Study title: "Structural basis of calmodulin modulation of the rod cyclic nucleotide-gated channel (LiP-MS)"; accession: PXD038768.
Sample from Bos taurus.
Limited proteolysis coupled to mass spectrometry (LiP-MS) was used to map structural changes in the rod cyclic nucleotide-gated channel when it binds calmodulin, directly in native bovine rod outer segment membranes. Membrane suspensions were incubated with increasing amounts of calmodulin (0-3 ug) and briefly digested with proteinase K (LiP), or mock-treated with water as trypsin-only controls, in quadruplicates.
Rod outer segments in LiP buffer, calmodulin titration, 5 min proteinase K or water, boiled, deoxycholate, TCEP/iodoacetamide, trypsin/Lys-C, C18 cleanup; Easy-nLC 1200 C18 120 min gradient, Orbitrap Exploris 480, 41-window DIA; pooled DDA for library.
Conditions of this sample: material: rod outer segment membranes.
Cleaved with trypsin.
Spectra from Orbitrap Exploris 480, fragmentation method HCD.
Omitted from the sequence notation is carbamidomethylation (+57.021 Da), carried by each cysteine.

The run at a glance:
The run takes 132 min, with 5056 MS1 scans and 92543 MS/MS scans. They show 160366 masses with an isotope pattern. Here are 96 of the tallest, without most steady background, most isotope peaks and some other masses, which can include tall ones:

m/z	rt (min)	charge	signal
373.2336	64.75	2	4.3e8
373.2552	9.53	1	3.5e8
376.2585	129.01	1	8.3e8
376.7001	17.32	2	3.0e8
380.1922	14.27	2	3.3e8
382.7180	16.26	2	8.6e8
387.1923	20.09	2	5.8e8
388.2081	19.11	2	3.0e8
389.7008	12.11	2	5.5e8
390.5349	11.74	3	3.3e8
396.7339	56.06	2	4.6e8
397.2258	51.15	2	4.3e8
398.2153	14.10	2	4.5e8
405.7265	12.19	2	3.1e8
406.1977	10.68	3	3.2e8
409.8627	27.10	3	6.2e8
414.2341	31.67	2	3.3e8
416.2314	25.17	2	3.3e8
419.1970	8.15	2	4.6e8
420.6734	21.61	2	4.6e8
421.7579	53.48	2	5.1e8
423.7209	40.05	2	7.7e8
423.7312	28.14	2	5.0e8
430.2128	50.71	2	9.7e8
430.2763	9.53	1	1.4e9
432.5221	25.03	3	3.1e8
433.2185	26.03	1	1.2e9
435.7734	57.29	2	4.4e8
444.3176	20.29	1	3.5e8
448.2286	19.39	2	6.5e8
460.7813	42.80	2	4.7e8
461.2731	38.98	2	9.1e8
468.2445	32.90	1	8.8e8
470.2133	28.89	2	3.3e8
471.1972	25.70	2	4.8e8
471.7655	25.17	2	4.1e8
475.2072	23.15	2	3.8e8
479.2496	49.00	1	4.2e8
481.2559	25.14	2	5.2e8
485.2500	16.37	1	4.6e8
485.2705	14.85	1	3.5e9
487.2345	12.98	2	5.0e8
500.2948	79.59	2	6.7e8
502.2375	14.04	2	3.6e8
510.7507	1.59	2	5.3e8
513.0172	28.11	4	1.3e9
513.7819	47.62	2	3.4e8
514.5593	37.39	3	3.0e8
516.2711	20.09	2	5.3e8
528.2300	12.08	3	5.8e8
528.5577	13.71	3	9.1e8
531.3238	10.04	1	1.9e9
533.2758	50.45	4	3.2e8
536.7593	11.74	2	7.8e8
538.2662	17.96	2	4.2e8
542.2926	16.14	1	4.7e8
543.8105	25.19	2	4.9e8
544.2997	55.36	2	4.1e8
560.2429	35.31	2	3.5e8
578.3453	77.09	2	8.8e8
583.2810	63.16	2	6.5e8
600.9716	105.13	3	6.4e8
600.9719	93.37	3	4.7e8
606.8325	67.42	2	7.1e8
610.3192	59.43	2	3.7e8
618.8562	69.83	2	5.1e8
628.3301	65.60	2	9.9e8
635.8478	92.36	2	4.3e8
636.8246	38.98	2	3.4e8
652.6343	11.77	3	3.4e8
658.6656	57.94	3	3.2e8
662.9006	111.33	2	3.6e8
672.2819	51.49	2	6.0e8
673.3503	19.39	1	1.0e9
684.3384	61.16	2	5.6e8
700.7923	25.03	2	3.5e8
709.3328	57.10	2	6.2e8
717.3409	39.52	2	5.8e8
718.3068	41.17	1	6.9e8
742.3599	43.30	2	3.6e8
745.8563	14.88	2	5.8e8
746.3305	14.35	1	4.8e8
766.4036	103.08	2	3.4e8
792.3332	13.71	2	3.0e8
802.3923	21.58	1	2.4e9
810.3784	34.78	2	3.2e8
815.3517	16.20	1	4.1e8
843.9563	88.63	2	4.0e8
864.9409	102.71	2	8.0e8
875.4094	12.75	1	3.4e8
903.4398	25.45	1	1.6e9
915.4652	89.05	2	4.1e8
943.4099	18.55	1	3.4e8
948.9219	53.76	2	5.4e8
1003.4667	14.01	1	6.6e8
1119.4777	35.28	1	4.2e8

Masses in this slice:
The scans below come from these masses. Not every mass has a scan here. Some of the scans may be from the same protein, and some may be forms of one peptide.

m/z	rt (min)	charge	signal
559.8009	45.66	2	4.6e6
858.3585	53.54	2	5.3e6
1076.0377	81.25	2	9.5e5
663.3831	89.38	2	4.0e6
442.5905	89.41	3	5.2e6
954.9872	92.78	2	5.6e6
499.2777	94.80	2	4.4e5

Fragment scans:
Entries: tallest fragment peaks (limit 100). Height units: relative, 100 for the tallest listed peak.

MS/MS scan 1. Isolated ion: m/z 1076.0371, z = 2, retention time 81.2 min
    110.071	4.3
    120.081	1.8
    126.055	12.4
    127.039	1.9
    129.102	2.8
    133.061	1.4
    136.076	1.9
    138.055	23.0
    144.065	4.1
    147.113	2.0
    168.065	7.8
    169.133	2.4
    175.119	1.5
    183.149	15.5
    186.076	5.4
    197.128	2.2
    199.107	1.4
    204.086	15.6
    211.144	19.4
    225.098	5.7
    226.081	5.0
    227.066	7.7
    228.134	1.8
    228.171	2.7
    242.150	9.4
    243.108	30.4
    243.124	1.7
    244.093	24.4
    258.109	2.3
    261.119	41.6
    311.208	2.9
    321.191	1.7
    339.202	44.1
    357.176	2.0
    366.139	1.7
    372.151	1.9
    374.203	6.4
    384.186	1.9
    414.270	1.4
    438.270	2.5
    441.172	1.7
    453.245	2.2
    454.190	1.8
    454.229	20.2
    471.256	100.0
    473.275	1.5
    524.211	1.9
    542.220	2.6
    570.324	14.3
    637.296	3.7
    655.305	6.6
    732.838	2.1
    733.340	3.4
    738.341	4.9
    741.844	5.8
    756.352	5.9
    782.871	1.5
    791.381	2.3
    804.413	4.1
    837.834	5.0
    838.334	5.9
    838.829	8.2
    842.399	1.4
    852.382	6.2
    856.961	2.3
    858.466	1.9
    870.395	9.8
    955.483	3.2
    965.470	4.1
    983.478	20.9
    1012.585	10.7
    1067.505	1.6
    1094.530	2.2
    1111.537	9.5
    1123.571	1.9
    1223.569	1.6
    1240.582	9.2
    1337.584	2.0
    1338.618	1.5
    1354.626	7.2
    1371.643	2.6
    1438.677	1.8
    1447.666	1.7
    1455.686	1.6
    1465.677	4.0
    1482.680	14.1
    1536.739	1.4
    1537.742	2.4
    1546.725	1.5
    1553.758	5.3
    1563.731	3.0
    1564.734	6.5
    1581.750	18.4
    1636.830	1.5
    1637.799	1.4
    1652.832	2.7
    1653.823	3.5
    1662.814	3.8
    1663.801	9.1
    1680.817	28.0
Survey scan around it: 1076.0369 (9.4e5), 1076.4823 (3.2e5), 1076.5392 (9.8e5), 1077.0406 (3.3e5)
Assignments:
| m/z | ion |
|---|---|
| 133.061 | y1 +N |
| 261.119 | y2 +Q |
| 374.203 | y3 +L |
| 471.256 | y4 +P |
| 570.324 | y5 +V |
| 225.098 | b2 +SH |
| 441.172 | b4 +TD |
| 542.220 | b5 +T |
| 655.305 | b6 +L |
| 756.352 | b7 +T |
| 870.395 | b8 +N |
| 983.478 | b9 +I |
| 1111.537 | b10 +Q |
| 1240.582 | b11 +E |
| 1354.626 | b12 +N |
| 1482.680 | b13 +Q |
| 741.844 | b13^2 |
| 1581.750 | b14 +V |
| 791.381 | b14^2 |
| 1680.817 | b15 +V |
| 243.108 | y2-H2O |
| 244.093 | y2-NH3 |
| 357.176 | y3-NH3 |
| 453.245 | y4-H2O |
| 454.229 | y4-NH3 |
| 524.211 | b5-H2O |
| 637.296 | b6-H2O |
| 738.341 | b7-H2O |
| 852.382 | b8-H2O |
| 965.470 | b9-H2O |
| 1337.584 | b12-NH3 |
| 732.838 | b13-H2O^2 |
| 1563.731 | b14-H2O |
| 1564.734 | b14-NH3 |
| 782.871 | b14-NH3^2 |
| 1662.814 | b15-H2O |
| 1663.801 | b15-NH3 |
| 842.399 | a8 |
| 955.483 | a9 |
| 1553.758 | a14 |
| 1652.832 | a15 |
| 169.133 | internal VP-CO |
| 183.149 | internal PL-CO |
| 197.128 | internal VP |
| 211.144 | internal PL |
| 228.134 | internal NI |
| 242.150 | internal IQ |
| 258.109 | internal QE |
| 339.202 | internal PLQ |
| 372.151 | internal QEN |
| 438.270 | internal VPLQ |
| 110.071 | Imm-H |
| 733.340 | b13-H2O^2+i |
| 1653.823 | a15+i |
Likeliest peptide: SHTDTLTNIQENQVVPLQN (near certain, 99%)

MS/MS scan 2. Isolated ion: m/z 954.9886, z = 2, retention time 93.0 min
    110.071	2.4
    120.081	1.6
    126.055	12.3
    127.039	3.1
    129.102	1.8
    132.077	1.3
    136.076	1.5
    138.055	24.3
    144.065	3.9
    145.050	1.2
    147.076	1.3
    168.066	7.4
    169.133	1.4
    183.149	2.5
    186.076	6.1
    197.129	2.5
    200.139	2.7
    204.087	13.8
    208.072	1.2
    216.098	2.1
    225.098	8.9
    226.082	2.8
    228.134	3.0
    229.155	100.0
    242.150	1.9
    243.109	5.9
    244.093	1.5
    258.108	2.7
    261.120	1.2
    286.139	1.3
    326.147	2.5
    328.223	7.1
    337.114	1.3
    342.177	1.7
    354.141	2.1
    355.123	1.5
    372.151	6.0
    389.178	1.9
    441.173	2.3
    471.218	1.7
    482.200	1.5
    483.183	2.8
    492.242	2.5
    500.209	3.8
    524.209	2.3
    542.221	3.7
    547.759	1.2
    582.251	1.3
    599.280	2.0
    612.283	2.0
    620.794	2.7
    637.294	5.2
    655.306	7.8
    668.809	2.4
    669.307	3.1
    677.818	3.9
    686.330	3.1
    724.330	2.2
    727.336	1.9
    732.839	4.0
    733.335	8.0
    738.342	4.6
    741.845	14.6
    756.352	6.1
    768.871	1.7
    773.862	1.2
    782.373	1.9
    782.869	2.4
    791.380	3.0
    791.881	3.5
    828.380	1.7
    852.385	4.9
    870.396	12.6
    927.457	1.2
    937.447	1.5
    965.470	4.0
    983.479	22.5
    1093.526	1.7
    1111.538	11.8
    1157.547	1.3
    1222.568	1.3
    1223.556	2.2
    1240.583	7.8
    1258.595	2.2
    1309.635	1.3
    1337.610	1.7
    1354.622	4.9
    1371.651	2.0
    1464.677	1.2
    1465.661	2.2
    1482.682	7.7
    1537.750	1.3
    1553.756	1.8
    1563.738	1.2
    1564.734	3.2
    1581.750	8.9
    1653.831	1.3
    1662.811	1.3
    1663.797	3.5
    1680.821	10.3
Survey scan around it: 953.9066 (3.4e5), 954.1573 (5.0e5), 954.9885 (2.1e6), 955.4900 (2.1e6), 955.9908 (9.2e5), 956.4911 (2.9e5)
Compared with scan 1, the neutral mass is about 242.10 Da lighter. Recurring here: that scan's b10, b11, b12, b13, b13^2, b14, b14^2 and b15. Shifted by that mass: that scan's y4 to 229.155 (y2 here), y5 to 328.223 (y3 here).
Assignments:
| m/z | ion |
|---|---|
| 229.155 | y2 +PL |
| 328.223 | y3 +V |
| 225.098 | b2 +SH |
| 326.147 | b3 +T |
| 441.173 | b4 +D |
| 542.221 | b5 +T |
| 655.306 | b6 +L |
| 756.352 | b7 +T |
| 870.396 | b8 +N |
| 983.479 | b9 +I |
| 492.242 | b9^2 |
| 1111.538 | b10 +Q |
| 1240.583 | b11 +E |
| 620.794 | b11^2 |
| 1354.622 | b12 +N |
| 677.818 | b12^2 |
| 1482.682 | b13 +Q |
| 741.845 | b13^2 |
| 1581.750 | b14 +V |
| 791.380 | b14^2 |
| 1680.821 | b15 +V |
| 524.209 | b5-H2O |
| 637.294 | b6-H2O |
| 738.342 | b7-H2O |
| 852.385 | b8-H2O |
| 965.470 | b9-H2O |
| 1093.526 | b10-H2O |
| 547.759 | b10-NH3^2 |
| 1222.568 | b11-H2O |
| 1223.556 | b11-NH3 |
| 612.283 | b11-NH3^2 |
| 668.809 | b12-H2O^2 |
| 669.307 | b12-NH3^2 |
| 1464.677 | b13-H2O |
| 1465.661 | b13-NH3 |
| 732.839 | b13-H2O^2 |
| 733.335 | b13-NH3^2 |
| 1563.738 | b14-H2O |
| 1564.734 | b14-NH3 |
| 782.373 | b14-H2O^2 |
| 782.869 | b14-NH3^2 |
| 1662.811 | b15-H2O |
| 1663.797 | b15-NH3 |
| 1553.756 | a14 |
| 169.133 | internal VP-CO |
| 197.129 | internal VP |
| 200.139 | internal NI-CO |
| 216.098 | internal TN |
| 226.082 | internal EN-H2O |
| 228.134 | internal NI |
| 242.150 | internal IQ |
| 243.109 | internal NQ |
| 244.093 | internal EN |
| 258.108 | internal QE |
| 342.177 | internal NQV |
| 354.141 | internal HTD |
| 372.151 | internal QEN |
| 471.218 | internal ENQV |
| 500.209 | internal QENQ |
| 110.071 | Imm-H |
| 791.881 | b14^2+i |
Likeliest peptide: SHTDTLTNIQENQVVPL (near certain, 99%)

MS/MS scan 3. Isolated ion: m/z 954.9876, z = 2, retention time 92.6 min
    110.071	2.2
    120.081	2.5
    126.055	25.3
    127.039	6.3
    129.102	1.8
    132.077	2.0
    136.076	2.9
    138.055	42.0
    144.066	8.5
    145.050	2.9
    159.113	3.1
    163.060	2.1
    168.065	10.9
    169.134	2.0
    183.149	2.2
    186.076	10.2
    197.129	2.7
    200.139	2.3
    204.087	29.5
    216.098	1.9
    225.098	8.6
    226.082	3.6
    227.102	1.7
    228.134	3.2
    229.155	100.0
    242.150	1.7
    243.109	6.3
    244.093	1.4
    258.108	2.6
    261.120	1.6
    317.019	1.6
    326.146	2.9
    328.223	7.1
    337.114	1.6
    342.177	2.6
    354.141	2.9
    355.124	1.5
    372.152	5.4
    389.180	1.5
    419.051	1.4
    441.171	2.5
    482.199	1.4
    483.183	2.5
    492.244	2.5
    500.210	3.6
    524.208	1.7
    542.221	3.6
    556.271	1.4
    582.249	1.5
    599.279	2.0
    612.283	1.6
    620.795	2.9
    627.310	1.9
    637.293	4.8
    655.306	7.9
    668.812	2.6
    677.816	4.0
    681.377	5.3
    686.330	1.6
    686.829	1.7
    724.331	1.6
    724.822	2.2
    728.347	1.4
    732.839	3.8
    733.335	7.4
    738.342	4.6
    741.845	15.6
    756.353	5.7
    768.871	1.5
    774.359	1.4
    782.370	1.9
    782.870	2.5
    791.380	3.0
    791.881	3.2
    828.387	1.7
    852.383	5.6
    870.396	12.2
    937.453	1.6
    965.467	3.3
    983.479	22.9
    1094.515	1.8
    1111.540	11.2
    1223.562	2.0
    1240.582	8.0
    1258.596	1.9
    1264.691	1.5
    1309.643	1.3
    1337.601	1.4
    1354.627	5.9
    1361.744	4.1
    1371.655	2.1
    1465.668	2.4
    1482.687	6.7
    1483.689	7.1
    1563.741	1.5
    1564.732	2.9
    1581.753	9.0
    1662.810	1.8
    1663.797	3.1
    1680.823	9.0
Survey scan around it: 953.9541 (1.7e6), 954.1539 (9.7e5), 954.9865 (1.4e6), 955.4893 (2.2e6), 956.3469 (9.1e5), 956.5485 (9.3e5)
Same precursor as scan 2 and at about the same time. The peaks in common include scan 2's b12^2, b13, b13^2, b14, b14^2, b15, y2 and y3.
Assignments:
| m/z | ion |
|---|---|
| 229.155 | y2 +PL |
| 328.223 | y3 +V |
| 225.098 | b2 +SH |
| 326.146 | b3 +T |
| 441.171 | b4 +D |
| 542.221 | b5 +T |
| 655.306 | b6 +L |
| 756.353 | b7 +T |
| 870.396 | b8 +N |
| 983.479 | b9 +I |
| 492.244 | b9^2 |
| 1111.540 | b10 +Q |
| 556.271 | b10^2 |
| 1240.582 | b11 +E |
| 620.795 | b11^2 |
| 1354.627 | b12 +N |
| 677.816 | b12^2 |
| 1482.687 | b13 +Q |
| 741.845 | b13^2 |
| 1581.753 | b14 +V |
| 791.380 | b14^2 |
| 1680.823 | b15 +V |
| 524.208 | b5-H2O |
| 637.293 | b6-H2O |
| 738.342 | b7-H2O |
| 852.383 | b8-H2O |
| 965.467 | b9-H2O |
| 1094.515 | b10-NH3 |
| 1223.562 | b11-NH3 |
| 612.283 | b11-NH3^2 |
| 1337.601 | b12-NH3 |
| 668.812 | b12-H2O^2 |
| 1465.668 | b13-NH3 |
| 732.839 | b13-H2O^2 |
| 733.335 | b13-NH3^2 |
| 1563.741 | b14-H2O |
| 1564.732 | b14-NH3 |
| 782.370 | b14-H2O^2 |
| 782.870 | b14-NH3^2 |
| 1662.810 | b15-H2O |
| 1663.797 | b15-NH3 |
| 627.310 | a6 |
| 169.134 | internal VP-CO |
| 197.129 | internal VP |
| 200.139 | internal NI-CO |
| 216.098 | internal TN |
| 226.082 | internal EN-H2O |
| 228.134 | internal NI |
| 242.150 | internal IQ |
| 243.109 | internal NQ |
| 244.093 | internal EN |
| 258.108 | internal QE |
| 342.177 | internal NQV |
| 354.141 | internal HTD |
| 372.152 | internal QEN |
| 500.210 | internal QENQ |
| 110.071 | Imm-H |
| 791.881 | b14^2+i |
| 1483.689 | b13+i |
Likeliest peptide: SHTDTLTNIQENQVVPL (near certain, 99%)

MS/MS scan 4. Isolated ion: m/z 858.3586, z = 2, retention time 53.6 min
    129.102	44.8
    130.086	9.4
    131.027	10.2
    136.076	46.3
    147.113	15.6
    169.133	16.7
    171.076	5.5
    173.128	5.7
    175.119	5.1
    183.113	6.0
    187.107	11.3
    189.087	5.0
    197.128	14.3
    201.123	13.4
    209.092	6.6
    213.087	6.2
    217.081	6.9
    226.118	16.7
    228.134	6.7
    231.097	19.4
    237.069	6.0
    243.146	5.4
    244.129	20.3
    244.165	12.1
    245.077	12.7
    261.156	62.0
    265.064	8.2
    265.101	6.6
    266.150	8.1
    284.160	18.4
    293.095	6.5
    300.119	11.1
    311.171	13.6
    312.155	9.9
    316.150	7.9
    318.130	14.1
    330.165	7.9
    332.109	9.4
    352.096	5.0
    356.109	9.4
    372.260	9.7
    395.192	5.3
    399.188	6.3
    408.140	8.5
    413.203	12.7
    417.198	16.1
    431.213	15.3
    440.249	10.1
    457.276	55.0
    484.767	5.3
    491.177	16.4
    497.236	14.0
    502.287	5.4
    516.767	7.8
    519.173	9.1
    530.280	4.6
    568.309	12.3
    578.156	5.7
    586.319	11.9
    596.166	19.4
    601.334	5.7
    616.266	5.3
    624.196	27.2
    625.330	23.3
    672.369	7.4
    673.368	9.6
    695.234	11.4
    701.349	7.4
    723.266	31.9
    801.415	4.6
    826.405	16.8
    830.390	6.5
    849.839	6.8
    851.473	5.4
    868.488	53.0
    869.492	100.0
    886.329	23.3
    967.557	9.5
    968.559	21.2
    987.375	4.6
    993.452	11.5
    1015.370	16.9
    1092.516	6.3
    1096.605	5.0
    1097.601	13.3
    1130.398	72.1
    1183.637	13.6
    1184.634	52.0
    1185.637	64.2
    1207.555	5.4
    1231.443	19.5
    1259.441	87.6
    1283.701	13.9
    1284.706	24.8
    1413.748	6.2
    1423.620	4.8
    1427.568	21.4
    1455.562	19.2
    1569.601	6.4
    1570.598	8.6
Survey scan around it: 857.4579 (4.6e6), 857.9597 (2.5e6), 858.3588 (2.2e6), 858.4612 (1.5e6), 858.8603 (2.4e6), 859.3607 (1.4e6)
Assignments:
| m/z | ion |
|---|---|
| 147.113 | y1 +K |
| 261.156 | y2 +N |
| 457.276 | y4 +PV |
| 586.319 | y5 +E |
| 701.349 | y6 +D |
| 830.390 | y7 +E |
| 993.452 | y8 +Y |
| 1092.516 | y9 +V |
| 1207.555 | y10 +D |
| 624.196 | b5 |
| 723.266 | b6 +V |
| 886.329 | b7 +Y |
| 1015.370 | b8 +E |
| 1130.398 | b9 +D |
| 1259.441 | b10 +E |
| 1455.562 | b12 +PV |
| 1569.601 | b13 +N |
| 129.102 | y1-H2O |
| 130.086 | y1-NH3 |
| 243.146 | y2-H2O |
| 244.129 | y2-NH3 |
| 440.249 | y4-NH3 |
| 568.309 | y5-H2O |
| 293.095 | b2-H2O |
| 987.375 | a8 |
| 1231.443 | a10 |
| 1427.568 | a12 |
| 849.839 | precursor-NH3^2 |
| 311.171 | internal PVN |
| 408.140 | internal YED |
| 136.076 | Imm-Y |
| 1570.598 | b13+i |
Likeliest peptide: M[+15.9949]YSE[-18.0106]DVYEDEPVNK (long shot, 25%); else M[+15.9949]YS[-18.0106]EDVYEDEPVNK (long shot, 25%)

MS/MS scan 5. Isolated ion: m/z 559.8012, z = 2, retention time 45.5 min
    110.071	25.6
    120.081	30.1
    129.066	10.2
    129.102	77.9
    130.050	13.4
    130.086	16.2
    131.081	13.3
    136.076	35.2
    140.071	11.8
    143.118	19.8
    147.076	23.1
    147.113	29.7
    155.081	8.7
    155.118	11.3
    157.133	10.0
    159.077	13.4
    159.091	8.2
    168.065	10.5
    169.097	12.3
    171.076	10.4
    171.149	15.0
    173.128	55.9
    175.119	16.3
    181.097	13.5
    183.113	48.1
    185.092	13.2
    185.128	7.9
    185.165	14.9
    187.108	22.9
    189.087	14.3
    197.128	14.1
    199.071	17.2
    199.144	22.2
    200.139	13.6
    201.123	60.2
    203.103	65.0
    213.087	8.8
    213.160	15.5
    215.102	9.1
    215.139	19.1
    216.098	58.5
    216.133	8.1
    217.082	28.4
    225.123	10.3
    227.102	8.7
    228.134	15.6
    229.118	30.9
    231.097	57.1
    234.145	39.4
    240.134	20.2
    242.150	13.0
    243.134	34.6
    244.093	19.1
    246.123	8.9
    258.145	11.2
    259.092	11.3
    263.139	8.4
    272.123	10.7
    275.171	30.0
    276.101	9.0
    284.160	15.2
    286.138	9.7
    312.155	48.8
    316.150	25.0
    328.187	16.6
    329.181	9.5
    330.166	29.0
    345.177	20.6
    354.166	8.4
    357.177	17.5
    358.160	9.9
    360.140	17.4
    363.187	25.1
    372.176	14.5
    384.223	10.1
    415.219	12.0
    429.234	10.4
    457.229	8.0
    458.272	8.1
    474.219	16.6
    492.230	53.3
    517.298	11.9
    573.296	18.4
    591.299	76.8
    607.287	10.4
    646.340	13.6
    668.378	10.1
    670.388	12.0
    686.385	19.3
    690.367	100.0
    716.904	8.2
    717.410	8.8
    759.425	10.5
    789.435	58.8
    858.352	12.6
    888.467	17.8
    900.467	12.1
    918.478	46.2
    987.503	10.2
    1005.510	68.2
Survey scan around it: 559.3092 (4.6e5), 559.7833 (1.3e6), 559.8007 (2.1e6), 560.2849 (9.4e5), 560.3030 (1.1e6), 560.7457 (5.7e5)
Assignments:
| m/z | ion |
|---|---|
| 147.113 | y1 +K |
| 234.145 | y2 +S |
| 363.187 | y3 +E |
| 492.230 | y4 +E |
| 591.299 | y5 +V |
| 690.367 | y6 +V |
| 789.435 | y7 +V |
| 918.478 | y8 +E |
| 1005.510 | y9 +S |
| 201.123 | b2 +LS |
| 330.166 | b3 +E |
| 429.234 | b4 +V |
| 129.102 | y1-H2O |
| 130.086 | y1-NH3 |
| 216.133 | y2-H2O |
| 345.177 | y3-H2O |
| 474.219 | y4-H2O |
| 900.467 | y8-H2O |
| 987.503 | y9-H2O |
| 183.113 | b2-H2O |
| 312.155 | b3-H2O |
| 173.128 | a2 |
| 316.150 | internal SEV |
| 328.187 | internal EVV |
| 358.160 | internal VEE |
| 415.219 | internal SEVV |
| 457.229 | internal VVEE |
Likeliest peptide: LSEVVVEESK (near certain, 99%)

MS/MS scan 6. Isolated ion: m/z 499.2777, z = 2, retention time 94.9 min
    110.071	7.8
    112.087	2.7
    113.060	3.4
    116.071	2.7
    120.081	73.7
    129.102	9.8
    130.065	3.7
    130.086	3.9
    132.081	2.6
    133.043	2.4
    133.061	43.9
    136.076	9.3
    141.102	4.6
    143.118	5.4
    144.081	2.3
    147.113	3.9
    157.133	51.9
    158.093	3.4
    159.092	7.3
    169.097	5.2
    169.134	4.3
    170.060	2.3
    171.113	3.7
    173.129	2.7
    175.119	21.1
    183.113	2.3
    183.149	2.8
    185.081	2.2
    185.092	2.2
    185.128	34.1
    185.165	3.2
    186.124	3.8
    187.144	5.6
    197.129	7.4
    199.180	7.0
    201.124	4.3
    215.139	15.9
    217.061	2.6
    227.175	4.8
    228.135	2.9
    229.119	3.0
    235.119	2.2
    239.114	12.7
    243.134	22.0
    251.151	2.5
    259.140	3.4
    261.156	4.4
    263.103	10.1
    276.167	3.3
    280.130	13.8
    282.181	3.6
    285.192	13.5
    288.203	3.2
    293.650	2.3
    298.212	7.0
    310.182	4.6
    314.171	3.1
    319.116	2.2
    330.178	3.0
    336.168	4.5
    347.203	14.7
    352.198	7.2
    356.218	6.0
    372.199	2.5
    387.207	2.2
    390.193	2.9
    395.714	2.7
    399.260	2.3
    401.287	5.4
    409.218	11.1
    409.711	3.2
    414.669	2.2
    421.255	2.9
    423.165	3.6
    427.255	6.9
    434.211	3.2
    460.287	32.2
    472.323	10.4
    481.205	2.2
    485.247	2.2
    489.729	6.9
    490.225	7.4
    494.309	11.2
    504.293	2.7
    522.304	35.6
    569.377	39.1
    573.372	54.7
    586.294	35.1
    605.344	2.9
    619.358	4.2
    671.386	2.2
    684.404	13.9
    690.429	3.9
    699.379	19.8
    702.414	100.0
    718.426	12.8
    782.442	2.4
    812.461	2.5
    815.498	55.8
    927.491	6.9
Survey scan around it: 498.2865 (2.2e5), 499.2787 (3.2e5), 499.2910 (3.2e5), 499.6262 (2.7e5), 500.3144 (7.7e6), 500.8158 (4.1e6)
Assignments:
| m/z | ion |
|---|---|
| 133.061 | y1 +N |
| 280.130 | y2 +F |
| 239.114 | b2 +TH |
| 352.198 | b3 +L |
| 409.218 | b4 +G |
| 522.304 | b5 +L |
| 619.358 | b6 +P |
| 310.182 | b6^2 |
| 718.426 | b7 +V |
| 263.103 | y2-NH3 |
| 504.293 | b5-H2O |
| 494.309 | a5 |
| 690.429 | a7 |
| 421.255 | internal HLGL |
| 110.071 | Imm-H |
| 120.081 | Imm-F |
Likeliest peptide: THLGLPVFN (near certain, 99%)

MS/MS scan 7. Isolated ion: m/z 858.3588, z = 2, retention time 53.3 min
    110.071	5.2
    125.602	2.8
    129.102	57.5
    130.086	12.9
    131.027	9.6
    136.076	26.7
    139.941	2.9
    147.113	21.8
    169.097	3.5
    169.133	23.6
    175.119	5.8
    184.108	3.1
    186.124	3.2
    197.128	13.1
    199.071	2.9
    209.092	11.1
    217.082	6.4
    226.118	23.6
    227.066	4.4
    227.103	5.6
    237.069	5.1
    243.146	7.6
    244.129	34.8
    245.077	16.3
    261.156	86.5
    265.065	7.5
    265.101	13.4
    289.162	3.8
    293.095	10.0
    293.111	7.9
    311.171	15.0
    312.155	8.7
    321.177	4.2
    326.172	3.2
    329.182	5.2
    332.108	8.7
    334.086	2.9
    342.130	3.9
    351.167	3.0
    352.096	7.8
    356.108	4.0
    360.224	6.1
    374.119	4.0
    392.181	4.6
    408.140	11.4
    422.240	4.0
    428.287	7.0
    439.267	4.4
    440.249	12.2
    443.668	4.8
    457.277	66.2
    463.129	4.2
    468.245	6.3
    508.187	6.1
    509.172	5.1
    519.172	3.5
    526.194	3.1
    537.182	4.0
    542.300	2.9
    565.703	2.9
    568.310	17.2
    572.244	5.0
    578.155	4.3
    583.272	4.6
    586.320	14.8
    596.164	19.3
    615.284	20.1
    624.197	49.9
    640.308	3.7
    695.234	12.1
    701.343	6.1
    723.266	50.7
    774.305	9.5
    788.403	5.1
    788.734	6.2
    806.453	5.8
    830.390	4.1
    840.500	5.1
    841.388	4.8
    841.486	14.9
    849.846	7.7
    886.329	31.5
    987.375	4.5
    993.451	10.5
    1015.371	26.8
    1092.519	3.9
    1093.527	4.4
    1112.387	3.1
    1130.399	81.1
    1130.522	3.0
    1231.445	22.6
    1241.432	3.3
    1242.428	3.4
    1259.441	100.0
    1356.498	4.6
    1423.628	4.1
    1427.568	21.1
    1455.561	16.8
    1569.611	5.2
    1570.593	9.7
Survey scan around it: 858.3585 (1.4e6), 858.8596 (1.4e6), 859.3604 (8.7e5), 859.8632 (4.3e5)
Assignments:
| m/z | ion |
|---|---|
| 147.113 | y1 +K |
| 261.156 | y2 +N |
| 360.224 | y3 +V |
| 457.277 | y4 +P |
| 586.320 | y5 +E |
| 701.343 | y6 +D |
| 830.390 | y7 +E |
| 993.451 | y8 +Y |
| 1092.519 | y9 +V |
| 624.197 | b5 |
| 723.266 | b6 +V |
| 886.329 | b7 +Y |
| 1015.371 | b8 +E |
| 1130.399 | b9 +D |
| 1259.441 | b10 +E |
| 1356.498 | b11 +P |
| 1455.561 | b12 +V |
| 1569.611 | b13 +N |
| 129.102 | y1-H2O |
| 130.086 | y1-NH3 |
| 243.146 | y2-H2O |
| 244.129 | y2-NH3 |
| 439.267 | y4-H2O |
| 440.249 | y4-NH3 |
| 568.310 | y5-H2O |
| 293.095 | b2-H2O |
| 509.172 | b4-H2O |
| 1112.387 | b9-H2O |
| 1241.432 | b10-H2O |
| 987.375 | a8 |
| 1231.445 | a10 |
| 1427.568 | a12 |
| 849.846 | precursor-NH3^2 |
| 169.133 | internal PV-CO |
| 197.128 | internal PV |
| 199.071 | internal ED[-18.0106]-CO |
| 209.092 | internal EP-H2O |
| 217.082 | internal SE |
| 227.066 | internal ED[-18.0106] |
| 227.103 | internal EP |
| 245.077 | internal ED |
| 293.111 | internal YE |
| 311.171 | internal PVN |
| 326.172 | internal EPV |
| 342.130 | internal DEP |
| 356.108 | internal EDE-H2O |
| 374.119 | internal EDE |
| 392.181 | internal VYE |
| 408.140 | internal YED |
| 537.182 | internal YEDE |
| 136.076 | Imm-Y |
| 1093.527 | y9+i |
| 1242.428 | b10-H2O+i |
Likeliest peptide: M[+15.9949]YSED[-18.0106]VYEDEPVNK (long shot, 20%); else M[+15.9949]YSE[-18.0106]DVYEDEPVNK (long shot, 15%); else M[+15.9949]YS[-18.0106]EDVYEDEPVNK (long shot, 10%)

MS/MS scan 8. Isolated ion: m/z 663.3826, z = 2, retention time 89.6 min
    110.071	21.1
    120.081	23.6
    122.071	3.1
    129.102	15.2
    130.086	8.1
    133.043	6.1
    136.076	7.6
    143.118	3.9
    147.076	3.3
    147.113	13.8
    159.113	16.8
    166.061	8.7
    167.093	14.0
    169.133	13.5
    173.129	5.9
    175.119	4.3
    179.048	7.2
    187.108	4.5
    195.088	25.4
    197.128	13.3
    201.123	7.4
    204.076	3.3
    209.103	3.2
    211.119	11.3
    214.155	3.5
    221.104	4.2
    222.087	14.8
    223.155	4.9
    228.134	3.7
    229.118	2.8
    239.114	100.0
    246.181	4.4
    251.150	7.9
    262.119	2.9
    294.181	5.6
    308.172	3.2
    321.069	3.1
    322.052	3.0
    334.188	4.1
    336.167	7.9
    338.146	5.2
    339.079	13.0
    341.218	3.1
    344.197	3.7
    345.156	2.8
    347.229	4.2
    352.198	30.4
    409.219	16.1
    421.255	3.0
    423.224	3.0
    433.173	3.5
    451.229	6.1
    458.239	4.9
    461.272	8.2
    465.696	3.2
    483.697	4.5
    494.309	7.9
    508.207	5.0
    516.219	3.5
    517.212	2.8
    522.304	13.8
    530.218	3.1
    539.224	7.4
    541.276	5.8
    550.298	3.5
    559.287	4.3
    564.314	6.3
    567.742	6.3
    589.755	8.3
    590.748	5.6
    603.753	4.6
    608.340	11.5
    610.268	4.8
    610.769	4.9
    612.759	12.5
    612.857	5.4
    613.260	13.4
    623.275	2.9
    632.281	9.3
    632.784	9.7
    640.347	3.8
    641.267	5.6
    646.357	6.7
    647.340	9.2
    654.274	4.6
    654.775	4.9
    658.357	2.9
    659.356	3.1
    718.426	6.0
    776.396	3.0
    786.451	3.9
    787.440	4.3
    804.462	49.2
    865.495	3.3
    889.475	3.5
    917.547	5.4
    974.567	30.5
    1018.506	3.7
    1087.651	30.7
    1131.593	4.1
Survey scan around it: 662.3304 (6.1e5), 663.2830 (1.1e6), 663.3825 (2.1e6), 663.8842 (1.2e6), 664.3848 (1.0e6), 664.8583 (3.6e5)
Relative to scan 6, this peptide measures about 328.21 Da heavier. Recurring here: that scan's b2, b3, b4, b5 and b7. Moved by the same mass: that scan's y1 to 461.272 (y4 here), y2 to 608.340 (y5 here).
Assignments:
| m/z | ion |
|---|---|
| 147.113 | y1 +K |
| 246.181 | y2 +V |
| 347.229 | y3 +T |
| 461.272 | y4 +N |
| 608.340 | y5 +F |
| 804.462 | y7 +PV |
| 917.547 | y8 +L |
| 974.567 | y9 +G |
| 1087.651 | y10 +L |
| 612.857 | y11^2 +H |
| 239.114 | b2 +TH |
| 352.198 | b3 +L |
| 409.219 | b4 +G |
| 522.304 | b5 +L |
| 718.426 | b7 +PV |
| 865.495 | b8 +F |
| 129.102 | y1-H2O |
| 130.086 | y1-NH3 |
| 786.451 | y7-H2O |
| 787.440 | y7-NH3 |
| 221.104 | b2-H2O |
| 334.188 | b3-H2O |
| 211.119 | a2 |
| 494.309 | a5 |
| 169.133 | internal PV-CO |
| 173.129 | internal TV-CO |
| 197.128 | internal PV |
| 201.123 | internal TV |
| 223.155 | internal HL-CO |
| 251.150 | internal HL |
| 262.119 | internal FN |
| 308.172 | internal HLG |
| 344.197 | internal PVF |
| 421.255 | internal HLGL |
| 458.239 | internal PVFN |
| 559.287 | internal PVFNT |
| 658.357 | internal PVFNTV |
| 110.071 | Imm-H |
| 120.081 | Imm-F |
Likeliest peptide: THLGLPVFNTVK (near certain, 99%)

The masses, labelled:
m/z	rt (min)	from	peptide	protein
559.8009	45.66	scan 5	LSEVVVEESK	Prominin-1 (E9LZ03)
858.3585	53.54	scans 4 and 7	M[+15.9949]YSE[-18.0106]DVYEDEPVNK (only a guess)	Prominin-1 (E9LZ03), if the peptide is right
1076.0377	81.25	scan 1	SHTDTLTNIQENQVVPLQN	Prominin-1 (E9LZ03)
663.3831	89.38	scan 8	THLGLPVFNTVK	SUCLG1
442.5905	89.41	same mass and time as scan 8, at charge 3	THLGLPVFNTVK	SUCLG1
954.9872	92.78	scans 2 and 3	SHTDTLTNIQENQVVPL	Prominin-1 (E9LZ03)
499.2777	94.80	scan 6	THLGLPVFN	SUCLG1

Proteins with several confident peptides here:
- Scans 1, 2, 3 and 5: 3 peptides of Prominin-1 (E9LZ03). These scans cover residues 673-691 and 732-741 of its 879 residues. Scans 4 and 7 may belong here too.
- Scans 6 and 8: 2 peptides of Succinate--CoA ligase [ADP/GDP-forming] subunit alpha, mitochondrial (SUCLG1, Q58DR8). These scans cover residues 94-105 of its 346 residues.